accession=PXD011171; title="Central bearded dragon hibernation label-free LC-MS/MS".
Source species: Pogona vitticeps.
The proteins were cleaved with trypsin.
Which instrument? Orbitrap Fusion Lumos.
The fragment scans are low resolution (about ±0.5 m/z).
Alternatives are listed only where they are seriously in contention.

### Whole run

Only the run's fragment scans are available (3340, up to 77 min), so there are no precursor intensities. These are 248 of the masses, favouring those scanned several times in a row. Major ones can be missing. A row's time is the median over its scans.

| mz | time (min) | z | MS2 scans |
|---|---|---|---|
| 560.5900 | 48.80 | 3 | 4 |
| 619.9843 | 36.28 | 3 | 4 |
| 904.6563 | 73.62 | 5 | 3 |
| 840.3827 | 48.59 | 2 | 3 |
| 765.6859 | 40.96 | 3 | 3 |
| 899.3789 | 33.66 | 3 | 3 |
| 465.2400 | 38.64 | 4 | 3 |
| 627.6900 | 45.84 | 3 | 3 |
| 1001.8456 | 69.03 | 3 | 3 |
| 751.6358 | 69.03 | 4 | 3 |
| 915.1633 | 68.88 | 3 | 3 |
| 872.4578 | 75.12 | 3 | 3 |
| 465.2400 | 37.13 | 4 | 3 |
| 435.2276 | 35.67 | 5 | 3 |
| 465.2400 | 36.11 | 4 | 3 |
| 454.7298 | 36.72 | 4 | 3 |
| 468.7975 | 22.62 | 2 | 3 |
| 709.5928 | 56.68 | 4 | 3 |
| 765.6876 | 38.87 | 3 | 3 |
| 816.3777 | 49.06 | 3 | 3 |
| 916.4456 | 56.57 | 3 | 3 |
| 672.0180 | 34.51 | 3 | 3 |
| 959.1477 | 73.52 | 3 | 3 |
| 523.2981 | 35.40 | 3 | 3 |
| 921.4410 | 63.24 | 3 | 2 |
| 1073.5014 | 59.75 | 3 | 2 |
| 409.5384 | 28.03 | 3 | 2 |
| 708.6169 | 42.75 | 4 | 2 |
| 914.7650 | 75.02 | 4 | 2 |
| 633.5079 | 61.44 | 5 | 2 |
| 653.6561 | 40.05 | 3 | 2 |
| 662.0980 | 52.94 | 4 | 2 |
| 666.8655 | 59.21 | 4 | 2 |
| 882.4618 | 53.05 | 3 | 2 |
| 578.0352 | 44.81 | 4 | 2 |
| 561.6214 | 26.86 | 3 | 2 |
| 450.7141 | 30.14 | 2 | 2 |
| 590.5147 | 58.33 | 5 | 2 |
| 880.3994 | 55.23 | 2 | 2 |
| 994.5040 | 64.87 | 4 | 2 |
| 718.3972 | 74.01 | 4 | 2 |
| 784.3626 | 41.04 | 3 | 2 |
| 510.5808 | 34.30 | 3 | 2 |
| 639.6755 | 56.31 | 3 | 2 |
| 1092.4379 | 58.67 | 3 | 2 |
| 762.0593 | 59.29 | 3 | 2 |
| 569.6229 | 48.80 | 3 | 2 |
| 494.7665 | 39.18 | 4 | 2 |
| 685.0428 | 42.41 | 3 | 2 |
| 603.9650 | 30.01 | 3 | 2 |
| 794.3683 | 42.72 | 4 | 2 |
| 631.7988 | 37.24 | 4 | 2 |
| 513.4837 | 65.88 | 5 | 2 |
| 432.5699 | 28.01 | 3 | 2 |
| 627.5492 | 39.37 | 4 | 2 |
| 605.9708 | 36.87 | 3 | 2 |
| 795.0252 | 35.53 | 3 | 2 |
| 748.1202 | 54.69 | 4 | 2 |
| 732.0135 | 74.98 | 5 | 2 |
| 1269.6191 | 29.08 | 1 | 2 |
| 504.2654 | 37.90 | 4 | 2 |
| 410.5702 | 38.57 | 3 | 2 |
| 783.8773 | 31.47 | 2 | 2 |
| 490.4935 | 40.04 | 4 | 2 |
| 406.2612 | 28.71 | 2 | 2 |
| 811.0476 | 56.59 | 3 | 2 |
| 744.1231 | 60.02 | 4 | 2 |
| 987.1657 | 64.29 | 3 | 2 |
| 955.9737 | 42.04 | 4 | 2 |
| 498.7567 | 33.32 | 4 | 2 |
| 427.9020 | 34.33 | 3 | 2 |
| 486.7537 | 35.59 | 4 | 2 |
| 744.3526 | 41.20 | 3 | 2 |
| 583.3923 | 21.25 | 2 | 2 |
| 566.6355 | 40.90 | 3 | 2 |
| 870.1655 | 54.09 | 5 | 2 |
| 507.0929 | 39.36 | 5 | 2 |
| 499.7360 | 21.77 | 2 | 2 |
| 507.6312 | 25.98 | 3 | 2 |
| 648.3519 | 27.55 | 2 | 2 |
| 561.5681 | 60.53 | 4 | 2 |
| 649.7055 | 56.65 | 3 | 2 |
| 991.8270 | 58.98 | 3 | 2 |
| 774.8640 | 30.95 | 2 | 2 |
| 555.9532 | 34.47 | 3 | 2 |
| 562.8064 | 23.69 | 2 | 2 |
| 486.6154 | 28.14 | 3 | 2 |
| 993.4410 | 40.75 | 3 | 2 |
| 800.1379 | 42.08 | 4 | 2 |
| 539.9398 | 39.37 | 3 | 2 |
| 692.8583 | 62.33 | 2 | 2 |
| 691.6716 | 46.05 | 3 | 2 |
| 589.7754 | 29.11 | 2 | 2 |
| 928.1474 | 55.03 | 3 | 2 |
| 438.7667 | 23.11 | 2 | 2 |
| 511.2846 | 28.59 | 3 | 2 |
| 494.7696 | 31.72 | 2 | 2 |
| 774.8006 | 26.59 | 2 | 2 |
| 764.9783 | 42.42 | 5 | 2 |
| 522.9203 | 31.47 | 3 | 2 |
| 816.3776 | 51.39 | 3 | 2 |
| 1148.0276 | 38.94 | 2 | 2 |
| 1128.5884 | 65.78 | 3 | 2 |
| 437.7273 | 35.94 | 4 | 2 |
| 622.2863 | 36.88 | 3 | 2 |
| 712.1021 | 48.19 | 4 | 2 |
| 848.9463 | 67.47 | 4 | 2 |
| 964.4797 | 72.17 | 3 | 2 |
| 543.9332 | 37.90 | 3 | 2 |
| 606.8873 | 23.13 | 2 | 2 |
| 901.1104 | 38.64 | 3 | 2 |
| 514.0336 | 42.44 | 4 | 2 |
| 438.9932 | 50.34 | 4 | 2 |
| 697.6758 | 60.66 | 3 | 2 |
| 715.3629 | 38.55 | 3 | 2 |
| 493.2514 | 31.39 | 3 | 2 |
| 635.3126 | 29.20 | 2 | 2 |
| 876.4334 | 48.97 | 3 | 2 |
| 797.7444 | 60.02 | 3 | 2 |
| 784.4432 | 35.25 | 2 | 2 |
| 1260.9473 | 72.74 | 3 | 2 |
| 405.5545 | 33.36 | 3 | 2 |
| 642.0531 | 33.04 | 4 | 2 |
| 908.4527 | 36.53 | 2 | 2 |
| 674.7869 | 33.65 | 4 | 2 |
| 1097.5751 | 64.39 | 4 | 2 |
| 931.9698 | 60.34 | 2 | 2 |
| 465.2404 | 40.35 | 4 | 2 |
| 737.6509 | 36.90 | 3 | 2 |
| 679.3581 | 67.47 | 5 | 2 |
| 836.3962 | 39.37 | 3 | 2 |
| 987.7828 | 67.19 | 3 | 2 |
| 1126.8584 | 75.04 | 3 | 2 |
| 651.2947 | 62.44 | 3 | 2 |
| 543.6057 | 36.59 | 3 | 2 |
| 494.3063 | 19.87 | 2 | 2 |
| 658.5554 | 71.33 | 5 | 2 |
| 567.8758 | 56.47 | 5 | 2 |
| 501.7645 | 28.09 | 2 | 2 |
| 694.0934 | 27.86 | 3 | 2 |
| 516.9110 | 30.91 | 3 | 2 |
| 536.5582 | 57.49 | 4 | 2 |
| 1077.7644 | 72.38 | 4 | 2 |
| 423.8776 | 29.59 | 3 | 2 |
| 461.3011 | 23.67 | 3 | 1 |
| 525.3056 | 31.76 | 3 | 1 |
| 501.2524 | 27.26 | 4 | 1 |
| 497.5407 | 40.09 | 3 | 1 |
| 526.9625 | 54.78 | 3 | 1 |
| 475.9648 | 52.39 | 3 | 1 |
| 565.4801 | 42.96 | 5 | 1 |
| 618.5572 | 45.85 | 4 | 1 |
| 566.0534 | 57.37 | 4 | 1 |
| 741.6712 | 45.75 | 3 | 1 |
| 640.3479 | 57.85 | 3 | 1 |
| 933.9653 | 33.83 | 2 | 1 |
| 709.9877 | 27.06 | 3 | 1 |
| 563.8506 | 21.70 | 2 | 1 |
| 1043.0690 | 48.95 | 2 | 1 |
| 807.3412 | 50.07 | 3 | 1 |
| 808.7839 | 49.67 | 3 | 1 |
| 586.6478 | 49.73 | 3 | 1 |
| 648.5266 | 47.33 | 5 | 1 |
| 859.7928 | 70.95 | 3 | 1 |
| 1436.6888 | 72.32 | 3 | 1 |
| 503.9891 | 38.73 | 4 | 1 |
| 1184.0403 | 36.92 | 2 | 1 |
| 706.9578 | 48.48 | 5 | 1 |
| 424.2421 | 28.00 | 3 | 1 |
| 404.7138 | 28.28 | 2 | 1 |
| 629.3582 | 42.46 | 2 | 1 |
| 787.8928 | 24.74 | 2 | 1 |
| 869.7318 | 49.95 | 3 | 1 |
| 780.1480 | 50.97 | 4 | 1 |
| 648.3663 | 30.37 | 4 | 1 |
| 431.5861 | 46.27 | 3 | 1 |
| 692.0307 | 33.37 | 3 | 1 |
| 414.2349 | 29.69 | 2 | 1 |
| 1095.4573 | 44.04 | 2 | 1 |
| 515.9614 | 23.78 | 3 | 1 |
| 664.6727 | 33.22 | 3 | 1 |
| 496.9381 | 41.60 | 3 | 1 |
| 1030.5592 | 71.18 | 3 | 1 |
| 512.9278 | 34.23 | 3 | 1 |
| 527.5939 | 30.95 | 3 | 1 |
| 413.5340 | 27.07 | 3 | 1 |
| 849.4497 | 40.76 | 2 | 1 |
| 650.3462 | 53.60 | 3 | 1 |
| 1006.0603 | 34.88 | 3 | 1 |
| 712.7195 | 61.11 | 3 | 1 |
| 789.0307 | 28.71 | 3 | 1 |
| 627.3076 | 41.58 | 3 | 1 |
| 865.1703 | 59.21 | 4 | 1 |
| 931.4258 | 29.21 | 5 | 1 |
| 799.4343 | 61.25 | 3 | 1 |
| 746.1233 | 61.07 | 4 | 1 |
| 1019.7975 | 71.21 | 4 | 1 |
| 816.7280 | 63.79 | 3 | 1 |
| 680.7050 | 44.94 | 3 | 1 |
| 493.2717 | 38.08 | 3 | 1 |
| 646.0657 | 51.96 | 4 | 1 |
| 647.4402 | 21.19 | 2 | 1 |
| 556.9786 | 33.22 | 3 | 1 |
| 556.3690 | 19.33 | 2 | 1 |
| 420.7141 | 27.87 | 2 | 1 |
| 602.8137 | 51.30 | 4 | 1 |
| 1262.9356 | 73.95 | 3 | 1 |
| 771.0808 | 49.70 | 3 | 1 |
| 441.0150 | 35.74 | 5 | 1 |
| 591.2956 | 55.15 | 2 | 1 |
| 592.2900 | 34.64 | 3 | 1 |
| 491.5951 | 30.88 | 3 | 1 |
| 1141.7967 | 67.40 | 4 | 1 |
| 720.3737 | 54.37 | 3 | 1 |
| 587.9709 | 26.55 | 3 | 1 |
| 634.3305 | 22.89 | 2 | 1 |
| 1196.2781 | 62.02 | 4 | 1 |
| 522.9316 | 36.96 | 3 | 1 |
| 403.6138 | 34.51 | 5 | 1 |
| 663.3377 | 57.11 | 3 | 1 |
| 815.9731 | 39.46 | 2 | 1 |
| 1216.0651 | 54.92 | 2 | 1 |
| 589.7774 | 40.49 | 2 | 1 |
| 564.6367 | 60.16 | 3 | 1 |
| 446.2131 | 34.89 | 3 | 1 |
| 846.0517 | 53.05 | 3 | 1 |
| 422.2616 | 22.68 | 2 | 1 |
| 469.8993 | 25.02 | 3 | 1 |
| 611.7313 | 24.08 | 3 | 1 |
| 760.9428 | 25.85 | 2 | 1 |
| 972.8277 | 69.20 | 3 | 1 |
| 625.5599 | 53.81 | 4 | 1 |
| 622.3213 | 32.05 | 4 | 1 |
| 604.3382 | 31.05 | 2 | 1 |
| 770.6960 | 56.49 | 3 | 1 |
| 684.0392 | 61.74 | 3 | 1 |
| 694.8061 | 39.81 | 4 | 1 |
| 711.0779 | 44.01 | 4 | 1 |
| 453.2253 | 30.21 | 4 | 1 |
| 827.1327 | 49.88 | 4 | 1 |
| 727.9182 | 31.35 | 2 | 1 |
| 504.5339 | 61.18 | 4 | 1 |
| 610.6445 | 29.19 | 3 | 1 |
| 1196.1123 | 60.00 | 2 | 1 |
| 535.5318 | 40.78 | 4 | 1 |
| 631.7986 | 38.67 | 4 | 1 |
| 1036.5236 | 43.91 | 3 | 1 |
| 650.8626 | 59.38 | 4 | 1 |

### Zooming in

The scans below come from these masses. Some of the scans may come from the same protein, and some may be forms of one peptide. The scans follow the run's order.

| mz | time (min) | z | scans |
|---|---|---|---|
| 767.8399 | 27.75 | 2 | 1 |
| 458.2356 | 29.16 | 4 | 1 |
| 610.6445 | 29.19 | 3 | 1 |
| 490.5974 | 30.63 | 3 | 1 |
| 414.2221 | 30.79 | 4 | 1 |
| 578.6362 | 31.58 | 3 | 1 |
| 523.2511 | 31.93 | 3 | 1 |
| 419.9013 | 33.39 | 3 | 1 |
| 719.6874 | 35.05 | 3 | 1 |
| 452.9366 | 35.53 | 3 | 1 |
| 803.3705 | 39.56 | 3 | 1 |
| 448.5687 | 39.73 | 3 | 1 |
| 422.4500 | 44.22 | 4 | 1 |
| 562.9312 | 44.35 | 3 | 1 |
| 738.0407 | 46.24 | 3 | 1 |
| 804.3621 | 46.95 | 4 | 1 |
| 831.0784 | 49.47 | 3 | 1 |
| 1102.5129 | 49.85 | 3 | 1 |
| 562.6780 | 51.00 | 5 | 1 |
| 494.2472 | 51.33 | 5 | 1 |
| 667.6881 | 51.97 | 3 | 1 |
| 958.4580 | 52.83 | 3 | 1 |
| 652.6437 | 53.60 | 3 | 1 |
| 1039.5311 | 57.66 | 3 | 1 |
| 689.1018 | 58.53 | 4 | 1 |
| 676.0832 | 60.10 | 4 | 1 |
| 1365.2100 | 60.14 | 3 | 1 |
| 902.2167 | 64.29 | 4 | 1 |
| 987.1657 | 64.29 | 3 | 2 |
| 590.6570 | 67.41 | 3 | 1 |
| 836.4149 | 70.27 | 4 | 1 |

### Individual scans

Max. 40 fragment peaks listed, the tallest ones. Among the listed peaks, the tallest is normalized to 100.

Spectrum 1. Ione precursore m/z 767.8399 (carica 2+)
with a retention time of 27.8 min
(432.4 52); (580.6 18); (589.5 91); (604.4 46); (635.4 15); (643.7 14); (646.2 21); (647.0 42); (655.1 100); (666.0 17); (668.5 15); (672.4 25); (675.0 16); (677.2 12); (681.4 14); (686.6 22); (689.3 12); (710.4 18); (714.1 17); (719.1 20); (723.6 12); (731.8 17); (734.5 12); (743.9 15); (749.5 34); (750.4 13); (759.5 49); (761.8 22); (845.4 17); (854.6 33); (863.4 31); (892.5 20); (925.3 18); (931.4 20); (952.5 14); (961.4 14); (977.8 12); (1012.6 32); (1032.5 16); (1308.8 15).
Peak annotations: 604.4 y5 | 863.4 y8 +SGD | 432.4 y8 2+ | 589.5 y11 2+ +QAD | 647.0 y12 2+ +D | 672.4 b6 | 931.4 b9 +SGD | 845.4 y8-H2O | 961.4 y9-NH3 | 1032.5 y10-NH3
Interpretation: LEDQADSGDGERSR
Confidence: 90%
From: KN motif and ankyrin repeat domain-containing protein 2 (KANK2, A0ABM5FQM9)

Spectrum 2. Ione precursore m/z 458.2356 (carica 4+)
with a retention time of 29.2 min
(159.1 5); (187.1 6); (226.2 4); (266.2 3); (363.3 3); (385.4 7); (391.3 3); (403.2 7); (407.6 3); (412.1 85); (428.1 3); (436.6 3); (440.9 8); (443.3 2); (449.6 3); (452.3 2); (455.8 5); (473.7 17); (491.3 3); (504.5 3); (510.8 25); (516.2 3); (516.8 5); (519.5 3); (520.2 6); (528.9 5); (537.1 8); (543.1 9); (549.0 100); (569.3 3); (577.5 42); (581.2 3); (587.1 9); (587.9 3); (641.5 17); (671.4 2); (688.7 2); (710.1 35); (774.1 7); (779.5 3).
Peak annotations: 391.3 y3 +SER | 528.9 y8 2+ | 577.5 y9 2+ +P | 641.5 y10 2+ +K | 710.1 y11 2+ +H | 473.7 y11 3+ | 587.1 y14 3+ +DPQ | 187.1 b2 +AD | 412.1 b4 +PQ | 159.1 a2 | 543.1 y13-NH3 3+ or y13-H2O 3+ | 549.0 b5 or y13 3+
Interpretation: ADPQHKPHRQMLSER
Confidence: 99%
From: Atypical kinase COQ8A, mitochondrial (COQ8A, A0A6J0UWB3)

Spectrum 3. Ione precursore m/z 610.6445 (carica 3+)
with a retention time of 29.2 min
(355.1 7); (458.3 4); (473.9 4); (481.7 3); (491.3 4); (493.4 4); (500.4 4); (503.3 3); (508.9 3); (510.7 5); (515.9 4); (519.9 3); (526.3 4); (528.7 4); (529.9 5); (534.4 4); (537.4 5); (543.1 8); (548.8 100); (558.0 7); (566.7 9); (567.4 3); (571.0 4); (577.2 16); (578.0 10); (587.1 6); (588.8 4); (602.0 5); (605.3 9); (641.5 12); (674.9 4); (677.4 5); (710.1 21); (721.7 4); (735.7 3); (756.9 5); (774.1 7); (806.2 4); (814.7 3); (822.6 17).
Same neutral mass as scan 2, in a different charge state and at about the same time. The peaks in common include scan 2's y8 2+, y9 2+, y10 2+ and y11 2+.
Peak annotations: 528.7 y8 2+ | 577.2 y9 2+ +P | 641.5 y10 2+ +K | 710.1 y11 2+ +H | 822.6 y13 2+ +PQ | 774.1 b7 | 548.8 y13 3+ or b5
Interpretation: ADPQHKPHRQMLSER
Confidence: 90%
From: Atypical kinase COQ8A, mitochondrial (COQ8A, A0A6J0UWB3)

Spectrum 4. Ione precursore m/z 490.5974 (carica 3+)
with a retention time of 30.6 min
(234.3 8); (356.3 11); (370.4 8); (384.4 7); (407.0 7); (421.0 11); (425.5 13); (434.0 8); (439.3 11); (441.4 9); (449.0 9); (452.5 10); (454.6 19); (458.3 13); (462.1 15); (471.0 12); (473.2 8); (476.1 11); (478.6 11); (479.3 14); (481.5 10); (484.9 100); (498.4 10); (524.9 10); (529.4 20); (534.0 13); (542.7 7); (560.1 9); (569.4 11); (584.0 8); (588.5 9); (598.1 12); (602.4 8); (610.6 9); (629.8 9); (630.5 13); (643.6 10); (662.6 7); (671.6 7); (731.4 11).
Peak annotations: 234.3 y2 +SK | 529.4 y5 +PVV | 630.5 y6 +T | 731.4 y7 +T | 534.0 y10 2+ +PTH | 598.1 y11 2+ +K | 602.4 b6 | 370.4 b7 2+ +H | 421.0 b8 2+ +T | 569.4 b11 2+ +TPV | 662.6 b13 2+ +VS | 484.9 parent-H2O 3+
Interpretation: SGMKPTHTTPVVSK
Confidence: 99%
From: Caldesmon isoform X1 (CALD1, A0A6J0V6C4)

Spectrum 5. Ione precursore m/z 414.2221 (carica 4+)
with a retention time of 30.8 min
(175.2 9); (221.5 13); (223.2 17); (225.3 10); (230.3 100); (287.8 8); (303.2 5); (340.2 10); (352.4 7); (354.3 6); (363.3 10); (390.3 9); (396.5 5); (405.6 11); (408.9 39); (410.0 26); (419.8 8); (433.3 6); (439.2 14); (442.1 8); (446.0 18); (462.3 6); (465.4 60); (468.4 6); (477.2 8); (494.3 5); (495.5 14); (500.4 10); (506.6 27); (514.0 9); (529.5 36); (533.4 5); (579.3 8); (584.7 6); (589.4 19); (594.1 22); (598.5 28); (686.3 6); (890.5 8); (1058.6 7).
Peak annotations: 175.2 y1 +R | 221.5 y3 2+ +HE | 363.3 y5 2+ +RQ | 419.8 y6 2+ +L | 477.2 y7 2+ +D | 408.9 b7 2+ | 465.4 b8 2+ +L | 405.6 b10 3+ +RQ | 468.4 y7-H2O 2+ | 598.5 b10-H2O 2+
Interpretation: GFRRPSDLRQHER
Confidence: 98%
From: Zinc finger protein 319 (ZNF319, A0ABM5EU17)

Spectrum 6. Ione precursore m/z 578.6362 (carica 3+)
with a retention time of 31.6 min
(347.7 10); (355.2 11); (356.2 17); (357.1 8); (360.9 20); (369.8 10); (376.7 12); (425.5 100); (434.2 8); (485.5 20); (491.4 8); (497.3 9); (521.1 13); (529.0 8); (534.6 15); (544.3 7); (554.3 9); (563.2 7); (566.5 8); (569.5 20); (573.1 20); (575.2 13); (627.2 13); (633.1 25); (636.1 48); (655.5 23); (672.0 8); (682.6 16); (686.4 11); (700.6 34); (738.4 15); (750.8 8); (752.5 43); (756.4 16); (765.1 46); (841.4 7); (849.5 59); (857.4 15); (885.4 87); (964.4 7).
Peak annotations: 497.3 y4 | 655.5 y6 +SA | 752.5 y7 +P | 849.5 y8 +P | 425.5 y8 2+ | 554.3 b5 | 756.4 b7 +TT | 885.4 b8 +E | 738.4 b7-H2O | 434.2 b8-H2O 2+ | 964.4 b9-H2O
Interpretation: RGPENTTEPPSAPRPK
Confidence: 90%
From: non-specific serine/threonine protein kinase (ALPK3, A0ABM5EWX4)

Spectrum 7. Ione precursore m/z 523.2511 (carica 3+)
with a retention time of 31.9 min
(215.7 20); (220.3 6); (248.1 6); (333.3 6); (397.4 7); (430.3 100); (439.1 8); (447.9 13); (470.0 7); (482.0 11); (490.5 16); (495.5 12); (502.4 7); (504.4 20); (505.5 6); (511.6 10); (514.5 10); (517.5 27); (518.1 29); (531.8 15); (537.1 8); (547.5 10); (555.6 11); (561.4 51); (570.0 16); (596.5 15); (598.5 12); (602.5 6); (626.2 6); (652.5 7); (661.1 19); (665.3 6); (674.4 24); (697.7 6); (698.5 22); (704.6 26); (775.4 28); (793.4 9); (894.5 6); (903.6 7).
Peak annotations: 333.3 y3 +GTR | 430.3 y4 +P | 215.7 y4 2+ | 561.4 y5 +M | 674.4 y6 +I | 775.4 y7 +T | 903.6 y8 +K | 596.5 y10 2+ +C(cam)K | 661.1 y11 2+ +E | 704.6 y12 2+ +S | 470.0 y12 3+ | 248.1 b2 +C(cam)S | 537.1 b4 +EC(cam) | 665.3 b5 +K | 793.4 b6 +K | 397.4 b6 2+ | 894.5 b7 +T | 447.9 b7 2+ | 504.4 b8 2+ +I | 570.0 b9 2+ +M | 697.7 b12 2+ +PGT | 495.5 b8-H2O 2+ | 220.3 a2 | 517.5 parent-H2O 3+
Interpretation: C(cam)SEC(cam)KKTIMPGTR
Confidence: 99%
From: Four and a half LIM domains protein 2 (FHL2, A0A6J0STJ7)

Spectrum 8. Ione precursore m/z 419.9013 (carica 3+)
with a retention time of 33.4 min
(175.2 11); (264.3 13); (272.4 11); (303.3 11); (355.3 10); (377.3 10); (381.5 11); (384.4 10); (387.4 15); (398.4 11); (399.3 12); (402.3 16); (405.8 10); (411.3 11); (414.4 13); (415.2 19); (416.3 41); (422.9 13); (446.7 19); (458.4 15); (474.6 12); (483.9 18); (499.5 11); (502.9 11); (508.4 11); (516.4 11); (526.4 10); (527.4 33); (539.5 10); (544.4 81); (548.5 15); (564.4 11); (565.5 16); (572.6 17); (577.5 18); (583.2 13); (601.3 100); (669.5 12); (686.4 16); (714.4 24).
Peak annotations: 303.3 y2 +RK | 416.3 y3 +L | 544.4 y4 +Q | 415.2 b3 +REE | 601.3 b5 +EG | 714.4 b6 +I | 399.3 y3-NH3 | 526.4 y4-H2O | 527.4 y4-NH3 | 583.2 b5-H2O
Interpretation: REEEGIQLRK
Confidence: 50%
Next best: REEEGLQLRK (confidence 50%)
From: Importin subunit alpha (KPNA5, A0A6J0UAQ1)

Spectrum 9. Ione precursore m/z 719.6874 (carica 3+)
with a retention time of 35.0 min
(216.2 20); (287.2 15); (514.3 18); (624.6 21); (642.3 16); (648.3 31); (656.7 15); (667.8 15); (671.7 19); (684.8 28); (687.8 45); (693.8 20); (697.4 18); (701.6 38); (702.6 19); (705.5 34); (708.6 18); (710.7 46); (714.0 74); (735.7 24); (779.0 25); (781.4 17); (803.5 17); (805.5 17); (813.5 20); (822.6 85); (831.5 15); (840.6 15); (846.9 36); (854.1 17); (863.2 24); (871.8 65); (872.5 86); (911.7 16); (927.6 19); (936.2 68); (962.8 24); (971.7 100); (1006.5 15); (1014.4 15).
Peak annotations: 735.7 y13 2+ | 779.0 y14 2+ +S | 822.6 y15 2+ +S | 871.8 y16 2+ +V | 936.2 y17 2+ +K | 624.6 y17 3+ | 971.7 y18 2+ +A | 287.2 b3 +SQA | 514.3 b5 +KV | 846.9 b16 2+ | 813.5 y15-H2O 2+ | 863.2 y16-H2O 2+ | 216.2 b2 or y2-H2O | 648.3 y11 2+ or y18 3+ | 962.8 b18 2+ or y18-H2O 2+ | 714.0 parent-H2O 3+
Interpretation: SQAKVSSSSTETRVNEMTSK
Confidence: 99%
From: Xin actin-binding repeat-containing protein 2 isoform X1 (XIRP2, A0ABM5EXT8)

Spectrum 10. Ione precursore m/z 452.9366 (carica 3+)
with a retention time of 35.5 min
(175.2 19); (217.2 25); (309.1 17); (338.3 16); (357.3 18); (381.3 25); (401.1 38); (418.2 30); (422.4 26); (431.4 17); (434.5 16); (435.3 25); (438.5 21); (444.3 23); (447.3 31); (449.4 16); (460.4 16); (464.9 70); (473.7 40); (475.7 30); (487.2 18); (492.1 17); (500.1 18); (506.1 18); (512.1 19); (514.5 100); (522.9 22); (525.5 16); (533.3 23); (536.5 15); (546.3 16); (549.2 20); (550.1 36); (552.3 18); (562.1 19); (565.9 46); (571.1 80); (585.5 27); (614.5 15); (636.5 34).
Peak annotations: 175.2 y1 +R | 444.3 y3 +LR | 357.3 y6 2+ +PAT | 401.1 y7 2+ +S | 464.9 y8 2+ +K | 514.5 y9 2+ +V | 571.1 y10 2+ +I | 217.2 b2 +SE | 447.3 parent-H2O 3+
Interpretation: SEIVKSPATLRR
Confidence: 99%
From: Xin actin-binding repeat-containing protein 2 isoform X1 (XIRP2, A0ABM5EXT8)

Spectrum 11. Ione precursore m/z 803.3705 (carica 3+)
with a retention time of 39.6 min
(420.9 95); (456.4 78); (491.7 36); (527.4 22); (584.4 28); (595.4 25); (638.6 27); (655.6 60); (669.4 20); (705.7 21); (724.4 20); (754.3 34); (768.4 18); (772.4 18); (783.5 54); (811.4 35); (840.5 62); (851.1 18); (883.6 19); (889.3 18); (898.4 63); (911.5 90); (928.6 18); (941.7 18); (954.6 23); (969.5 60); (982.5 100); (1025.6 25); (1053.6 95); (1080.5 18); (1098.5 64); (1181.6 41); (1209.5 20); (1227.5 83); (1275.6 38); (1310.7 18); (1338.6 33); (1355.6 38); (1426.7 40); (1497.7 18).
Peak annotations: 595.4 y5 | 724.4 y6 +E | 811.4 y7 +S | 898.4 y8 +S | 969.5 y9 +A | 1098.5 y10 +E | 1227.5 y11 +E | 1355.6 y12 +Q | 1426.7 y13 +A | 1497.7 y14 +A | 584.4 b5 | 783.5 b7 +AQ | 840.5 b8 +G | 420.9 b8 2+ | 911.5 b9 +A | 456.4 b9 2+ | 982.5 b10 +A | 491.7 b10 2+ | 1053.6 b11 +A | 527.4 b11 2+ | 1181.6 b12 +Q | 1310.7 b13 +E | 1080.5 y10-H2O | 1209.5 y11-H2O | 669.4 y12-H2O 2+ | 954.6 a10 | 1025.6 a11
Interpretation: RVQEAAQGAAAQEEASSESETKM
Confidence: 99%
From: Small ribosomal subunit protein bS16m (MRPS16, A0A6J0UUQ6)

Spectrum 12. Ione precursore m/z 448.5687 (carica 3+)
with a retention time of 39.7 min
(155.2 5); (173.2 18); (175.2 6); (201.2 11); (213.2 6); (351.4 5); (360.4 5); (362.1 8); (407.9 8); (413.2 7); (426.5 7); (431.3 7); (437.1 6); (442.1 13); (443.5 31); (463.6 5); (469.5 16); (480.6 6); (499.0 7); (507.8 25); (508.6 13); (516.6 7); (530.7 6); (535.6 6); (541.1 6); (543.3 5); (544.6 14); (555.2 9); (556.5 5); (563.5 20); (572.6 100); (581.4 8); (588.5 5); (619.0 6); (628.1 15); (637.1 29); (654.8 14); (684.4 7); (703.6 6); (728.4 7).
Peak annotations: 175.2 y1 +R | 351.4 y5 2+ | 407.9 y6 2+ +L | 637.1 y10 2+ | 201.2 b2 +AE | 555.2 y4-NH3 | 563.5 y9-H2O 2+ | 628.1 y10-H2O 2+ | 173.2 a2 | 442.1 y3-NH3 or b4-NH3 | 443.5 y7 2+ or b8 2+ | 572.6 y9 2+ or y4
Interpretation: AEEEALELQRR
Confidence: 99%
From: Plectin isoform X1 (PLEC, A0A6J0ULI9)

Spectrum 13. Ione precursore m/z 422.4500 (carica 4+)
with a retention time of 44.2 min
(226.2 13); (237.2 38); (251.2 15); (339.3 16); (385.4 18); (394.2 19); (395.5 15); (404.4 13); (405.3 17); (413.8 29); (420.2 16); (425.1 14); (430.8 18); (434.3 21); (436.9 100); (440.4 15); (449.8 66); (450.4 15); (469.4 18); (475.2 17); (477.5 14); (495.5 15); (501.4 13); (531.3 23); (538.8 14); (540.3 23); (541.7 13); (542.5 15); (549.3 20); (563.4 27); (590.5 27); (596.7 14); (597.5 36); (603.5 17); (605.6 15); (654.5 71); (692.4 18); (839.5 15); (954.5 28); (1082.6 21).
Peak annotations: 434.3 y3 +MRK | 563.4 y4 +E | 692.4 y5 +E | 839.5 y6 +F | 420.2 y6 2+ | 954.5 y7 +D | 1082.6 y8 +K | 541.7 y8 2+ | 404.4 y9 3+ +Q | 654.5 y10 2+ +P | 436.9 y10 3+ | 475.2 y11 3+ +D | 425.1 b7 2+ | 237.2 a2
Interpretation: TYDPQKDFEEMRK
Confidence: 99%
From: Cytochrome c oxidase subunit 6C (COX6C, A0ABM5GCA5)

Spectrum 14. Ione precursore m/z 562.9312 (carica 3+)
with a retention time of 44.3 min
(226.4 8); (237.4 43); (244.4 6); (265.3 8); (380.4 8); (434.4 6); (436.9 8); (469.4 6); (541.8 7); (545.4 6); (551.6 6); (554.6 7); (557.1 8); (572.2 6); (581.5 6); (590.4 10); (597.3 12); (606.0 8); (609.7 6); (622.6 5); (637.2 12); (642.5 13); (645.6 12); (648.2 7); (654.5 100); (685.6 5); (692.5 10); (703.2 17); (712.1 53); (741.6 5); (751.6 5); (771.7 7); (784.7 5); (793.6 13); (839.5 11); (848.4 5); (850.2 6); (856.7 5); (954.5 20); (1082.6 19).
The same neutral mass as scan 13, at another charge and at about the same time. The peaks in common include that scan's y3, y5, y6, y7, y8, y8 2+, y10 2+ and y10 3+.
Peak annotations: 434.4 y3 +MRK | 692.5 y5 +EE | 839.5 y6 +F | 954.5 y7 +D | 1082.6 y8 +K | 541.8 y8 2+ | 606.0 y9 2+ +Q | 654.5 y10 2+ +P | 436.9 y10 3+ | 712.1 y11 2+ +D | 793.6 y12 2+ +Y | 265.3 b2 +TY | 380.4 b3 +D | 848.4 b7 | 545.4 y4-H2O | 645.6 y10-H2O 2+ | 237.4 a2 | 557.1 parent-H2O 3+
Interpretation: TYDPQKDFEEMRK
Confidence: 99%
From: Cytochrome c oxidase subunit 6C (COX6C, A0ABM5GCA5)

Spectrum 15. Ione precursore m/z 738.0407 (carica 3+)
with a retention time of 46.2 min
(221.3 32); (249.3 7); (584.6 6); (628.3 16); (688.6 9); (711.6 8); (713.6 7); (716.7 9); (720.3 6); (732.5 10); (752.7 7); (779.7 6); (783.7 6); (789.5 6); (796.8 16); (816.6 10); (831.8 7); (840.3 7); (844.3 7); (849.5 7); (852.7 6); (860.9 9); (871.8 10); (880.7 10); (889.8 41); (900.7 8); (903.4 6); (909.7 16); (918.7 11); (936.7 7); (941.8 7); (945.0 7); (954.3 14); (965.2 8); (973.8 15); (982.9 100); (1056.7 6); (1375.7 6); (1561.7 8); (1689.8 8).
Peak annotations: 1375.7 y11 | 688.6 y11 2+ | 752.7 y12 2+ +E | 796.8 y13 2+ +S | 860.9 y14 2+ +E | 954.3 y16 2+ +EG | 982.9 y17 2+ +G | 249.3 b2 +TF | 584.6 b11 2+ | 880.7 y15-H2O 2+ | 945.0 y16-H2O 2+ | 973.8 y17-H2O 2+ | 831.8 b15-H2O 2+ | 221.3 a2 | 889.8 y15 2+ or y7
Interpretation: TFGEGESEC(cam)GIRPLFEKKK
Confidence: 90%
From: Prothrombin (F2, A0A6J0U649)

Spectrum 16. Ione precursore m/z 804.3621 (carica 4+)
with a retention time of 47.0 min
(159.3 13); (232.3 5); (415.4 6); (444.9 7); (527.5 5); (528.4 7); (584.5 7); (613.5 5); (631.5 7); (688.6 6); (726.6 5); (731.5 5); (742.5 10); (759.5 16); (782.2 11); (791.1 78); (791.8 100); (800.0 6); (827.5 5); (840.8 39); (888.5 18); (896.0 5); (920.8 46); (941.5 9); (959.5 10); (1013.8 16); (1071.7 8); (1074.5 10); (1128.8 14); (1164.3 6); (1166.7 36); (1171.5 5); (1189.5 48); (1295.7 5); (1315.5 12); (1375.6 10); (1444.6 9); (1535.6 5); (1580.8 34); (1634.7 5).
Peak annotations: 726.6 y6 | 827.5 y7 +T | 941.5 y8 +N | 1166.7 y10 +PK | 1295.7 y11 +E | 742.5 y13 2+ +ST | 1580.8 y14 +P | 791.1 y14 2+ | 840.8 y15 2+ +V | 920.8 y16 2+ +C(cam) | 1013.8 y17 2+ +W | 1164.3 y20 2+ +ADD | 896.0 y23 3+ +TQE | 631.5 b5 | 888.5 b7 +QE | 444.9 b7 2+ | 959.5 b8 +A | 1074.5 b9 +D | 1189.5 b10 +D | 1375.6 b11 +W | 688.6 b11 2+ | 1535.6 b12 +C(cam) | 1634.7 b13 +V | 782.2 y14-H2O 2+ | 613.5 b5-H2O | 1171.5 b10-H2O | 759.5 b6 or b12-H2O 2+ | 1128.8 y19 2+ or b19-H2O 2+ | 800.0 parent-H2O 4+ | 159.3 imm(W)
Interpretation: HYQTTQEADDWC(cam)VPSTEPKNTSTYRVT
Confidence: 99%
From: Protein-serine/threonine kinase (PDK2, A0A6J0TU42)

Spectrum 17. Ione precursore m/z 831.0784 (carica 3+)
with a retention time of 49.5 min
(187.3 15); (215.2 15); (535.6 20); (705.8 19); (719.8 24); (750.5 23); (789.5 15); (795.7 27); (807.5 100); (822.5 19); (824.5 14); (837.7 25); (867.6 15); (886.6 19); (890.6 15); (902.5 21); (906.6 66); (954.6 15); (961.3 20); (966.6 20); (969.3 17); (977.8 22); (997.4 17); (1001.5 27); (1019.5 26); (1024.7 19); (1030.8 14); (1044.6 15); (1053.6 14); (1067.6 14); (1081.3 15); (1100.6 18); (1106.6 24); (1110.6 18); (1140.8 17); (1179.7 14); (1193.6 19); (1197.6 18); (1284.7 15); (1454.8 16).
Peak annotations: 750.5 y6 | 807.5 y7 +G | 906.6 y8 +V | 1019.5 y9 +L | 1106.6 y10 +S | 1193.6 y11 +S | 719.8 y14 2+ +GST | 867.6 b10 | 966.6 b11 +V | 1053.6 b12 +S | 1110.6 b13 +G | 1197.6 b14 +S | 789.5 y7-H2O | 1001.5 y9-H2O | 1454.8 b17-H2O
Interpretation: AGGLGSLHSSVSGSTSSLVGSQC(cam)LSR
Confidence: 99%
From: KN motif and ankyrin repeat domain-containing protein 2 (KANK2, A0ABM5FQM9)

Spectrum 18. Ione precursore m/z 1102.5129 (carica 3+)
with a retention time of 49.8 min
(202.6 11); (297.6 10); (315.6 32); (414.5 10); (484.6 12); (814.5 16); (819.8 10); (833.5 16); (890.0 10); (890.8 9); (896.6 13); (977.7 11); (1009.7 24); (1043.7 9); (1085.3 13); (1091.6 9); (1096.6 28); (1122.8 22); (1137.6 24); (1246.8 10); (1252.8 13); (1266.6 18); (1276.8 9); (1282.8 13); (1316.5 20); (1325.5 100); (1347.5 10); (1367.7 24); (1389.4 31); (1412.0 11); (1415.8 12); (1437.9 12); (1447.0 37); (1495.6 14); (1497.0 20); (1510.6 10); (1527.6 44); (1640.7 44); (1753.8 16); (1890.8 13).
Peak annotations: 484.6 y4 | 814.5 y7 +SNE | 977.7 y8 +Y | 1137.6 y9 +C(cam) | 1266.6 y10 +E | 1367.7 y11 +T | 1527.6 y12 +C(cam) | 1640.7 y13 +L | 1753.8 y14 +L | 1890.8 y15 +H | 1276.8 y21 2+ | 1325.5 y22 2+ +P | 1389.4 y23 2+ +K | 1447.0 y24 2+ +D | 315.6 b3 +NSL | 414.5 b4 +V | 1043.7 b10 | 1415.8 b13 +KED | 833.5 b15 2+ +HL | 890.0 b16 2+ +L | 1085.3 b19 2+ +C(cam)TE | 1246.8 b21 2+ +C(cam)Y | 1347.5 b23 2+ +SN | 1412.0 b24 2+ +E | 1510.6 y12-NH3 | 1437.9 y24-H2O 2+ | 1282.8 b12-H2O | 1096.6 parent-H2O 3+
Interpretation: NSLVDKPFAAKEDHLLC(cam)TEC(cam)YSNEYSSK
Confidence: 99%
From: Four and a half LIM domains protein 2 (FHL2, A0A6J0STJ7)

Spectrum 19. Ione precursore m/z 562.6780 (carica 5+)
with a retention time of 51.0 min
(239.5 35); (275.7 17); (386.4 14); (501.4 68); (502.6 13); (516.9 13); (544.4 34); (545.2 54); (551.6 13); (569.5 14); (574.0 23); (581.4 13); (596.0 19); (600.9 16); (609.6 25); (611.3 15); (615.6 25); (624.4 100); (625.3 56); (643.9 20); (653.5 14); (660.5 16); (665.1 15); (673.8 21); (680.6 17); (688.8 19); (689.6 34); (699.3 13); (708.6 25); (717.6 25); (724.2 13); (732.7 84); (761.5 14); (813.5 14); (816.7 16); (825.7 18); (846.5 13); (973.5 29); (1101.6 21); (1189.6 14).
Peak annotations: 761.5 y6 | 544.4 y9 2+ +GIR | 624.4 y10 2+ +C(cam) | 688.8 y11 2+ +E | 732.7 y12 2+ +S | 825.7 y14 2+ +GE | 501.4 b4 | 609.6 b11 2+ | 673.8 b12 2+ +E | 717.6 b13 2+ +S | 816.7 y14-H2O 2+ | 665.1 b12-H2O 2+ | 1189.6 a11 | 502.6 b4 isotope
Interpretation: THFDPKTFGEGESEC(cam)GIRPLFEKK
Confidence: 90%
From: Prothrombin (F2, A0A6J0U649)

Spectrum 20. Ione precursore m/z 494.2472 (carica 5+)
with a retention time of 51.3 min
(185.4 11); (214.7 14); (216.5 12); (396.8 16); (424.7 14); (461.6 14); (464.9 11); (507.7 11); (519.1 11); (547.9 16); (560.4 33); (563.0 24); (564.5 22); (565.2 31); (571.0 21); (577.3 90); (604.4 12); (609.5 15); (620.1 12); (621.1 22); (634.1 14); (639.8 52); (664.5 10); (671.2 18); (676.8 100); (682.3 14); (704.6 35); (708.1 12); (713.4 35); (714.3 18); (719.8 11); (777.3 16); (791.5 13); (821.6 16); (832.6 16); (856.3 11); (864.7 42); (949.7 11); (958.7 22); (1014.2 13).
Peak annotations: -
Interpretation: no reliable match

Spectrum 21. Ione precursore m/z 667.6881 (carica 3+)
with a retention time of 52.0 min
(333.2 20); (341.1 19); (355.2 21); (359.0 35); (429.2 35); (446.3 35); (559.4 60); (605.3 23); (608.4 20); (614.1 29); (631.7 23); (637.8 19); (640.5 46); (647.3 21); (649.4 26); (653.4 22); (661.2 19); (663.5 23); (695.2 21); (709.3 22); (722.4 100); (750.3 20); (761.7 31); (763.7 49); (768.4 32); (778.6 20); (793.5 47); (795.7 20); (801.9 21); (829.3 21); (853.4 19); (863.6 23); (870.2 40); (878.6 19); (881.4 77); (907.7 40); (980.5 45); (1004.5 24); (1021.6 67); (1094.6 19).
Peak annotations: 333.2 y3 +GTR | 446.3 y4 +I | 559.4 y5 +L | 722.4 y6 +Y | 793.5 y7 +A | 907.7 y8 +N | 1021.6 y9 +N | 768.4 b8 | 881.4 b9 +I | 980.5 b10 +V | 1094.6 b11 +N | 640.5 b13 2+ +NA | 778.6 b15 2+ +YL | 863.6 b17 2+ +IG | 1004.5 y9-NH3 | 608.4 y11-H2O 2+ | 750.3 b8-H2O
Interpretation: GATLSHSNIVNNAYLIGTR
Confidence: 99%
From: Medium-chain acyl-CoA ligase ACSF2, mitochondrial (ACSF2, A0ABM5FMT7)

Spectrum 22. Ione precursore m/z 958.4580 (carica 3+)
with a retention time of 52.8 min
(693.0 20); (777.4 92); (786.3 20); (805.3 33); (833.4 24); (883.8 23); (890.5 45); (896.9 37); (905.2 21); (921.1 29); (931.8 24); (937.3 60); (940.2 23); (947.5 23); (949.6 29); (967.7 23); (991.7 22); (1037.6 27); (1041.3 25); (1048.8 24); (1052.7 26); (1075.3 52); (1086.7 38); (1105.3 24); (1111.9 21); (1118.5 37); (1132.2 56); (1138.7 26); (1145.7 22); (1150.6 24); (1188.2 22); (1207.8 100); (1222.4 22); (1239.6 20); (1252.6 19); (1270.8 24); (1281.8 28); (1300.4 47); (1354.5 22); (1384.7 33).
Peak annotations: 777.4 y7 | 1384.7 y13 | 693.0 y13 2+ | 1075.3 y20 2+ | 1188.2 y22 2+ +II | 1252.6 y23 2+ +E | 921.1 y26 3+ +AKG | 991.7 b19 2+ | 1037.6 y19-H2O 2+
Interpretation: LAKGEIIGC(cam)FGLTEPNHGSDPGSMETR
Confidence: 90%
From: Glutaryl-CoA dehydrogenase, mitochondrial (GCDH, A0ABM5FQI7)

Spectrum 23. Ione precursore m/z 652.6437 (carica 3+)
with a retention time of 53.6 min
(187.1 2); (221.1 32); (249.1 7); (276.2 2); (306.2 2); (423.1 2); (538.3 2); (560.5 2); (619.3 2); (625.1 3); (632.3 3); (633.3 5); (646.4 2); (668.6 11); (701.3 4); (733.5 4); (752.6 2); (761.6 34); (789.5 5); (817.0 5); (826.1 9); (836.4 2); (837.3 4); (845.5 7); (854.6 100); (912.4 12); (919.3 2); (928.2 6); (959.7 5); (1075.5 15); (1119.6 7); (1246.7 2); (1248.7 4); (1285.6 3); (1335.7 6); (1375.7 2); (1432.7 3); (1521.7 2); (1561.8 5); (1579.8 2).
Relative to scan 15, this peptide measures about 256.19 Da lighter. The peaks in common include scan 15's b2. Moved by the same mass, divided by the ion's charge: that scan's y11 to 1119.6 (y9 here), y11 2+ to 560.5 (y9 2+ here), y12 2+ to 625.1 (y10 2+ here), y13 2+ to 668.6 (y11 2+ here), y16 2+ to 826.1 (y14 2+ here).
Peak annotations: 276.2 y2 +EK | 423.1 y3 +F | 633.3 y5 +PL | 789.5 y6 +R | 959.7 y8 +GI | 1119.6 y9 +C(cam) | 560.5 y9 2+ | 1248.7 y10 +E | 625.1 y10 2+ | 1335.7 y11 +S | 668.6 y11 2+ | 1521.7 y13 +GE | 761.6 y13 2+ | 826.1 y14 2+ +E | 854.6 y15 2+ +G | 928.2 y16 2+ +F | 619.3 y16 3+ | 249.1 b2 +TF | 306.2 b3 +G | 837.3 b8 | 752.6 y13-H2O 2+ | 817.0 y14-H2O 2+ | 845.5 y15-H2O 2+ | 221.1 a2
Interpretation: TFGEGESEC(cam)GIRPLFEK
Confidence: 99%
From: Prothrombin (F2, A0A6J0U649)

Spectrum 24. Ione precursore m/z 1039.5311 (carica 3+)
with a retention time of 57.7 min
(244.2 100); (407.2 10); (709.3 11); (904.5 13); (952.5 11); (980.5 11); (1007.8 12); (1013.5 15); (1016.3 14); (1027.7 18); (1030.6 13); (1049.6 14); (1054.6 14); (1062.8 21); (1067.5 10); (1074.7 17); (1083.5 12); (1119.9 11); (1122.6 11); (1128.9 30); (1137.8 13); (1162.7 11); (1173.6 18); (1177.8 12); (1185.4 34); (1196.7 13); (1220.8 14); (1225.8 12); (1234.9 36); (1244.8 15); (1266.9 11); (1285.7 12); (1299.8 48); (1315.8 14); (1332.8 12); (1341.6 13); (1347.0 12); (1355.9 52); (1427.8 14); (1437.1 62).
Peak annotations: 244.2 y2 +PQ | 407.2 y3 +Y | 904.5 b8 | 1074.7 b10 +GL | 1173.6 b11 +V | 1244.8 b12 +A | 1315.8 b13 +A | 1027.7 b21 2+ | 709.3 b22 3+ +A | 1128.9 b23 2+ +M | 1185.4 b24 2+ +L | 1234.9 b25 2+ +V | 1355.9 b27 2+ +EL | 1437.1 b28 2+ +Y | 1225.8 b25-H2O 2+ | 1347.0 b27-H2O 2+ | 1013.5 y20-NH3 2+ or y20-H2O 2+
Interpretation: LKKEGGQYGLVAAC(cam)AAGGQGHAMLVELYPQ
Confidence: 90%
From: Trifunctional enzyme subunit beta, mitochondrial (HADHB, A0A6J0VAH9)

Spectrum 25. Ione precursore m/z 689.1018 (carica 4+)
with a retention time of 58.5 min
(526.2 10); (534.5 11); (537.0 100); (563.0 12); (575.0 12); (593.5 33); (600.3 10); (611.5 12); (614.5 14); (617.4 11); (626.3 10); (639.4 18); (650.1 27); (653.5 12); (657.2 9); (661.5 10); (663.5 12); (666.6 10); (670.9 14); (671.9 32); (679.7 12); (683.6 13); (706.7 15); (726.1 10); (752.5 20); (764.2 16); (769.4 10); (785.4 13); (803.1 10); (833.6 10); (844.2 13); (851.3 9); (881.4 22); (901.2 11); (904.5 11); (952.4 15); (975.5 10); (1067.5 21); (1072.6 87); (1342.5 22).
Peak annotations: 617.4 y5 | 833.6 y7 +SE | 904.5 y8 +A | 975.5 y9 +A | 1072.6 y10 +P | 537.0 y10 2+ | 593.5 y11 2+ +I | 650.1 y12 2+ +L | 706.7 y13 2+ +I | 764.2 y14 2+ +D | 844.2 y15 2+ +C(cam) | 563.0 y15 3+ | 526.2 b4 | 639.4 b5 +I | 752.5 b6 +L | 881.4 b7 +E | 952.4 b8 +A | 1067.5 b9 +D | 534.5 b9 2+ | 614.5 b10 2+ +C(cam) | 1342.5 b11 +D | 671.9 b11 2+
Interpretation: LDC(cam)HILEADC(cam)DILIPAASEKQLTK
Confidence: 99%
From: Glutamate dehydrogenase 1, mitochondrial (GLUD1, A0A6J0ULL7)

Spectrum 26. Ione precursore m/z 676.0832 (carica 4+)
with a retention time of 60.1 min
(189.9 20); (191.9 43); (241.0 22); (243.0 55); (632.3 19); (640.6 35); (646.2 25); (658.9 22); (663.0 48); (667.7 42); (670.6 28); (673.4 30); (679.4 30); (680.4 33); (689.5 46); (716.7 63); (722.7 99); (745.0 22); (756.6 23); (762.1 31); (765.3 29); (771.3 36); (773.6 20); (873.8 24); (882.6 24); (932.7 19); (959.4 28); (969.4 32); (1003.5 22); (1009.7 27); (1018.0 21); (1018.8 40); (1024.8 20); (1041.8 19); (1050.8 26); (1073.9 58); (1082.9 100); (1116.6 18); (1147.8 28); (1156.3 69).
Peak annotations: -
Interpretation: unidentified

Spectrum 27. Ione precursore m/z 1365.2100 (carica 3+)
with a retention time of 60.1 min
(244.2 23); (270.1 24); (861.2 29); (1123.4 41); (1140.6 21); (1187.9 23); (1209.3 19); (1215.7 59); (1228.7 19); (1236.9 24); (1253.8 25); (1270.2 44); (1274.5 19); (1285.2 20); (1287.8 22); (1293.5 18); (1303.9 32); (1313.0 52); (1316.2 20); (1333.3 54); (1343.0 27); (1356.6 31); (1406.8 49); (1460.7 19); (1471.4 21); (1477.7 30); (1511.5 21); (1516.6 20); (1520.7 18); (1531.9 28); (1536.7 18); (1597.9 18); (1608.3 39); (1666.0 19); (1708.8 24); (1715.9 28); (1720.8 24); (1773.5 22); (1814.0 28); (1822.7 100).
Peak annotations: 244.2 y2 +PK | 1536.7 y13 | 1123.4 y19 2+ | 1333.3 y22 2+ +C(cam)ME | 1406.8 y23 2+ +F | 1471.4 y24 2+ +E | 1608.3 y26 2+ +C(cam)N | 1666.0 y27 2+ +D | 1773.5 y29 2+ +DT | 1822.7 y30 2+ +P | 1209.3 y30-H2O 3+ | 270.1 b3-H2O | 861.2 y15 2+ or b14 2+ | 1187.9 y20 2+ or b19 2+ | 1720.8 y15 or b14
Interpretation: SLSYPDTDC(cam)NEFC(cam)MEGC(cam)FC(cam)PSGLYRDEQGDC(cam)VPK
Confidence: 90%
From: von Willebrand factor (VWF, A0A6J0T5S2)

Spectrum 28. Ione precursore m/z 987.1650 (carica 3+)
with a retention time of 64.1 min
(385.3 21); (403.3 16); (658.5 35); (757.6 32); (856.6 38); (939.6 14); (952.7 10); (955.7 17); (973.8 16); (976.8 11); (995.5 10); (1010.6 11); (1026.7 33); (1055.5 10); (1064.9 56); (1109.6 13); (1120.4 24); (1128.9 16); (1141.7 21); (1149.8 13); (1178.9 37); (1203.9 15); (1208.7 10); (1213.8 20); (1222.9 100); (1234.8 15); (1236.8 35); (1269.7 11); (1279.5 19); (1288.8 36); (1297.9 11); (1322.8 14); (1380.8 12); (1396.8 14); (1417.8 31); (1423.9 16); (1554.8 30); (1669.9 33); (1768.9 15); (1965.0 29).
Peak annotations: 658.5 y8 | 757.6 y9 +V | 856.6 y10 +V | 955.7 y11 +V | 1026.7 y12 +A | 1141.7 y13 +D | 1288.8 y14 +F | 1417.8 y15 +E | 1554.8 y16 +H | 1669.9 y17 +D | 1768.9 y18 +V | 1965.0 y20 +PV | 1064.9 y21 2+ +Y | 1128.9 y22 2+ +Q | 1178.9 y23 2+ +T | 1222.9 y24 2+ +S | 1279.5 y25 2+ +I | 1322.8 y26 2+ +S | 1423.9 y28 2+ +SD | 403.3 b4 | 995.5 b9 | 1213.8 y24-H2O 2+ | 385.3 b4-H2O
Interpretation: ISDSISTQYPVVDHEFDAVVVGAGGAGLR
Confidence: 99%
From: Succinate dehydrogenase [ubiquinone] flavoprotein subunit, mitochondrial (SDHA, A0A6J0VEE9)

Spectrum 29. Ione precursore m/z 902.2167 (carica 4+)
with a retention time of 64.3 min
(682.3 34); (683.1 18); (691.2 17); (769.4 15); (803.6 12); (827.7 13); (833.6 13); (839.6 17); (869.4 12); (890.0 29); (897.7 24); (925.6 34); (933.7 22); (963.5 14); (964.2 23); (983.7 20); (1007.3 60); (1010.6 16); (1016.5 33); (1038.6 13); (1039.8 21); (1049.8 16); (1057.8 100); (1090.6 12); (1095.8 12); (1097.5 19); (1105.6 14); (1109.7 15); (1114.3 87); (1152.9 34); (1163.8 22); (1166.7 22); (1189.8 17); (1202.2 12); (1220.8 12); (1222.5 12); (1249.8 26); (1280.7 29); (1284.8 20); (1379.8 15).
Peak annotations: 682.3 y11 2+ | 839.6 y14 2+ +AQD | 890.0 y15 2+ +T | 963.5 y16 2+ +F | 1007.3 y17 2+ +S | 1057.8 y18 2+ +T | 1114.3 y19 2+ +L | 1163.8 y20 2+ +V | 1220.8 y21 2+ +N | 1284.8 y23 2+ +AG | 925.6 b8 | 1038.6 b9 +L | 1109.7 b10 +A | 1166.7 b11 +G | 1280.7 b12 +N | 1379.8 b13 +V | 1010.6 a9
Interpretation: LVRQEEGLLAGNVLTSFTAQDPDRYMPQTTVR
Confidence: 90%
From: Cadherin-2 (CDH2, A0A6J0UV58)

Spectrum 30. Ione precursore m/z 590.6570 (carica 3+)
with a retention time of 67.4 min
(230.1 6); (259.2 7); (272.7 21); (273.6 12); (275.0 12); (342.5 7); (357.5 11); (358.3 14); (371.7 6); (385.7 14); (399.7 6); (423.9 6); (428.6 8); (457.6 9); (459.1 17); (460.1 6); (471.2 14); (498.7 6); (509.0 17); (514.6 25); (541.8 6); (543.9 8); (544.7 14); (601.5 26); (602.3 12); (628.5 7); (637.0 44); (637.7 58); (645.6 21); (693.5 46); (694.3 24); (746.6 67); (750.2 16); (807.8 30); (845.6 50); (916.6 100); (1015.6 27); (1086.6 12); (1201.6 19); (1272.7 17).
Peak annotations: -
Interpretation: unknown

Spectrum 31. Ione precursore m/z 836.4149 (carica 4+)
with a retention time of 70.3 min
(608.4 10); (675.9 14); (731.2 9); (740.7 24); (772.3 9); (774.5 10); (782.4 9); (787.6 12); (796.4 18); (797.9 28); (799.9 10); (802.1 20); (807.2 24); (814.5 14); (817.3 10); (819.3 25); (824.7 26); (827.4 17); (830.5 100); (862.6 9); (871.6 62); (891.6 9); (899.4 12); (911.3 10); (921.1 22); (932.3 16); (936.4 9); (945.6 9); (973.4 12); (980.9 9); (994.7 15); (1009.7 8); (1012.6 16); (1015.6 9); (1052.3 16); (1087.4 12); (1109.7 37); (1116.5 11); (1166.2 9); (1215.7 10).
Peak annotations: 675.9 y13 2+ | 797.9 y15 2+ +DE | 871.6 y16 2+ +F | 921.1 y17 2+ +V | 994.7 y18 2+ +F | 1052.3 y19 2+ +D | 1109.7 y20 2+ +D | 1166.2 y21 2+ +I | 899.4 b9 | 1012.6 b10 +L | 932.3 b17 2+
Interpretation: AQALDNDGNLIDDFVFDEGTGDIGGRILHVR
Confidence: 90%
From: L-2-hydroxyglutarate dehydrogenase, mitochondrial (L2HGDH, A0ABM5FCA2)

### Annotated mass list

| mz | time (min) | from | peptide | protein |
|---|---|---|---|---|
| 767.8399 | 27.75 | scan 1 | LEDQADSGDGERSR | KANK2 |
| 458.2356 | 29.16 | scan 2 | ADPQHKPHRQMLSER | COQ8A |
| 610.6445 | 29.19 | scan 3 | ADPQHKPHRQMLSER | COQ8A |
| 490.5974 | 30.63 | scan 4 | SGMKPTHTTPVVSK | CALD1 |
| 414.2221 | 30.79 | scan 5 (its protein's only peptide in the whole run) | GFRRPSDLRQHER | ZNF319 (rests on one peptide) |
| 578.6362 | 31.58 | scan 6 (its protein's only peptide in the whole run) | RGPENTTEPPSAPRPK | ALPK3 (rests on one peptide) |
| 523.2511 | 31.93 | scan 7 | C(cam)SEC(cam)KKTIMPGTR | FHL2 |
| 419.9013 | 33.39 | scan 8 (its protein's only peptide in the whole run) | REEEGIQLRK (I or L uncertain) | KPNA5 (rests on one peptide) |
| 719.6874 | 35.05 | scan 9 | SQAKVSSSSTETRVNEMTSK | XIRP2 |
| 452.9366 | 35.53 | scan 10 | SEIVKSPATLRR | XIRP2 |
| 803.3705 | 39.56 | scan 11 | RVQEAAQGAAAQEEASSESETKM | MRPS16 |
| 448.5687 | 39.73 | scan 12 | AEEEALELQRR | PLEC |
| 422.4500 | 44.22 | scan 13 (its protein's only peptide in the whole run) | TYDPQKDFEEMRK | COX6C (rests on one peptide) |
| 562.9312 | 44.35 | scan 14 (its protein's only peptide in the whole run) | TYDPQKDFEEMRK | COX6C (rests on one peptide) |
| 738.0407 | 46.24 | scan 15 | TFGEGESEC(cam)GIRPLFEKKK | Prothrombin (A0A6J0U649) |
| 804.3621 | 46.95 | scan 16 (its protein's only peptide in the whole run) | HYQTTQEADDWC(cam)VPSTEPKNTSTYRVT | PDK2 (rests on one peptide) |
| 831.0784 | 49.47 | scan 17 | AGGLGSLHSSVSGSTSSLVGSQC(cam)LSR | KANK2 |
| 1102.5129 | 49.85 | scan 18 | NSLVDKPFAAKEDHLLC(cam)TEC(cam)YSNEYSSK | FHL2 |
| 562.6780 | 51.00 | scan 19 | THFDPKTFGEGESEC(cam)GIRPLFEKK | Prothrombin (A0A6J0U649) |
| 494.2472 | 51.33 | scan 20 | unknown | - |
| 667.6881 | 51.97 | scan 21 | GATLSHSNIVNNAYLIGTR | ACSF2 |
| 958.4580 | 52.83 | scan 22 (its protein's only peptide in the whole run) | LAKGEIIGC(cam)FGLTEPNHGSDPGSMETR | GCDH (rests on one peptide) |
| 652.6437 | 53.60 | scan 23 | TFGEGESEC(cam)GIRPLFEK | Prothrombin (A0A6J0U649) |
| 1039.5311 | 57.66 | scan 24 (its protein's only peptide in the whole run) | LKKEGGQYGLVAAC(cam)AAGGQGHAMLVELYPQ | HADHB (rests on one peptide) |
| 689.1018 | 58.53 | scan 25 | LDC(cam)HILEADC(cam)DILIPAASEKQLTK | GLUD1 |
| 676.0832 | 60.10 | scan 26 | unknown | - |
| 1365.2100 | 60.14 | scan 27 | SLSYPDTDC(cam)NEFC(cam)MEGC(cam)FC(cam)PSGLYRDEQGDC(cam)VPK | VWF |
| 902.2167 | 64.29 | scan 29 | LVRQEEGLLAGNVLTSFTAQDPDRYMPQTTVR | CDH2 |
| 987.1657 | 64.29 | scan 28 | ISDSISTQYPVVDHEFDAVVVGAGGAGLR | SDHA |
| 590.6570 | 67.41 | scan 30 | unknown | - |
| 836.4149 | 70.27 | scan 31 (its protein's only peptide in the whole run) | AQALDNDGNLIDDFVFDEGTGDIGGRILHVR | L2HGDH (rests on one peptide) |

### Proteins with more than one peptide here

- Scans 1 and 17: 2 peptides of KN motif and ankyrin repeat domain-containing protein 2 (KANK2, A0ABM5FQM9). These scans cover residues 137-176 of its 957 residues.
- Scans 7 and 18: 2 peptides of Four and a half LIM domains protein 2 (FHL2, A0A6J0STJ7). These scans cover residues 73-113 of its 279 residues.
- Scans 9 and 10: 2 peptides of Xin actin-binding repeat-containing protein 2 isoform X1 (XIRP2, A0ABM5EXT8). These scans cover residues 150-169 and 3049-3060 of its 3397 residues.
- Scans 15, 19 and 23: 3 peptides of Prothrombin (F2, A0A6J0U649). These scans cover residues 320-344 of its 619 residues.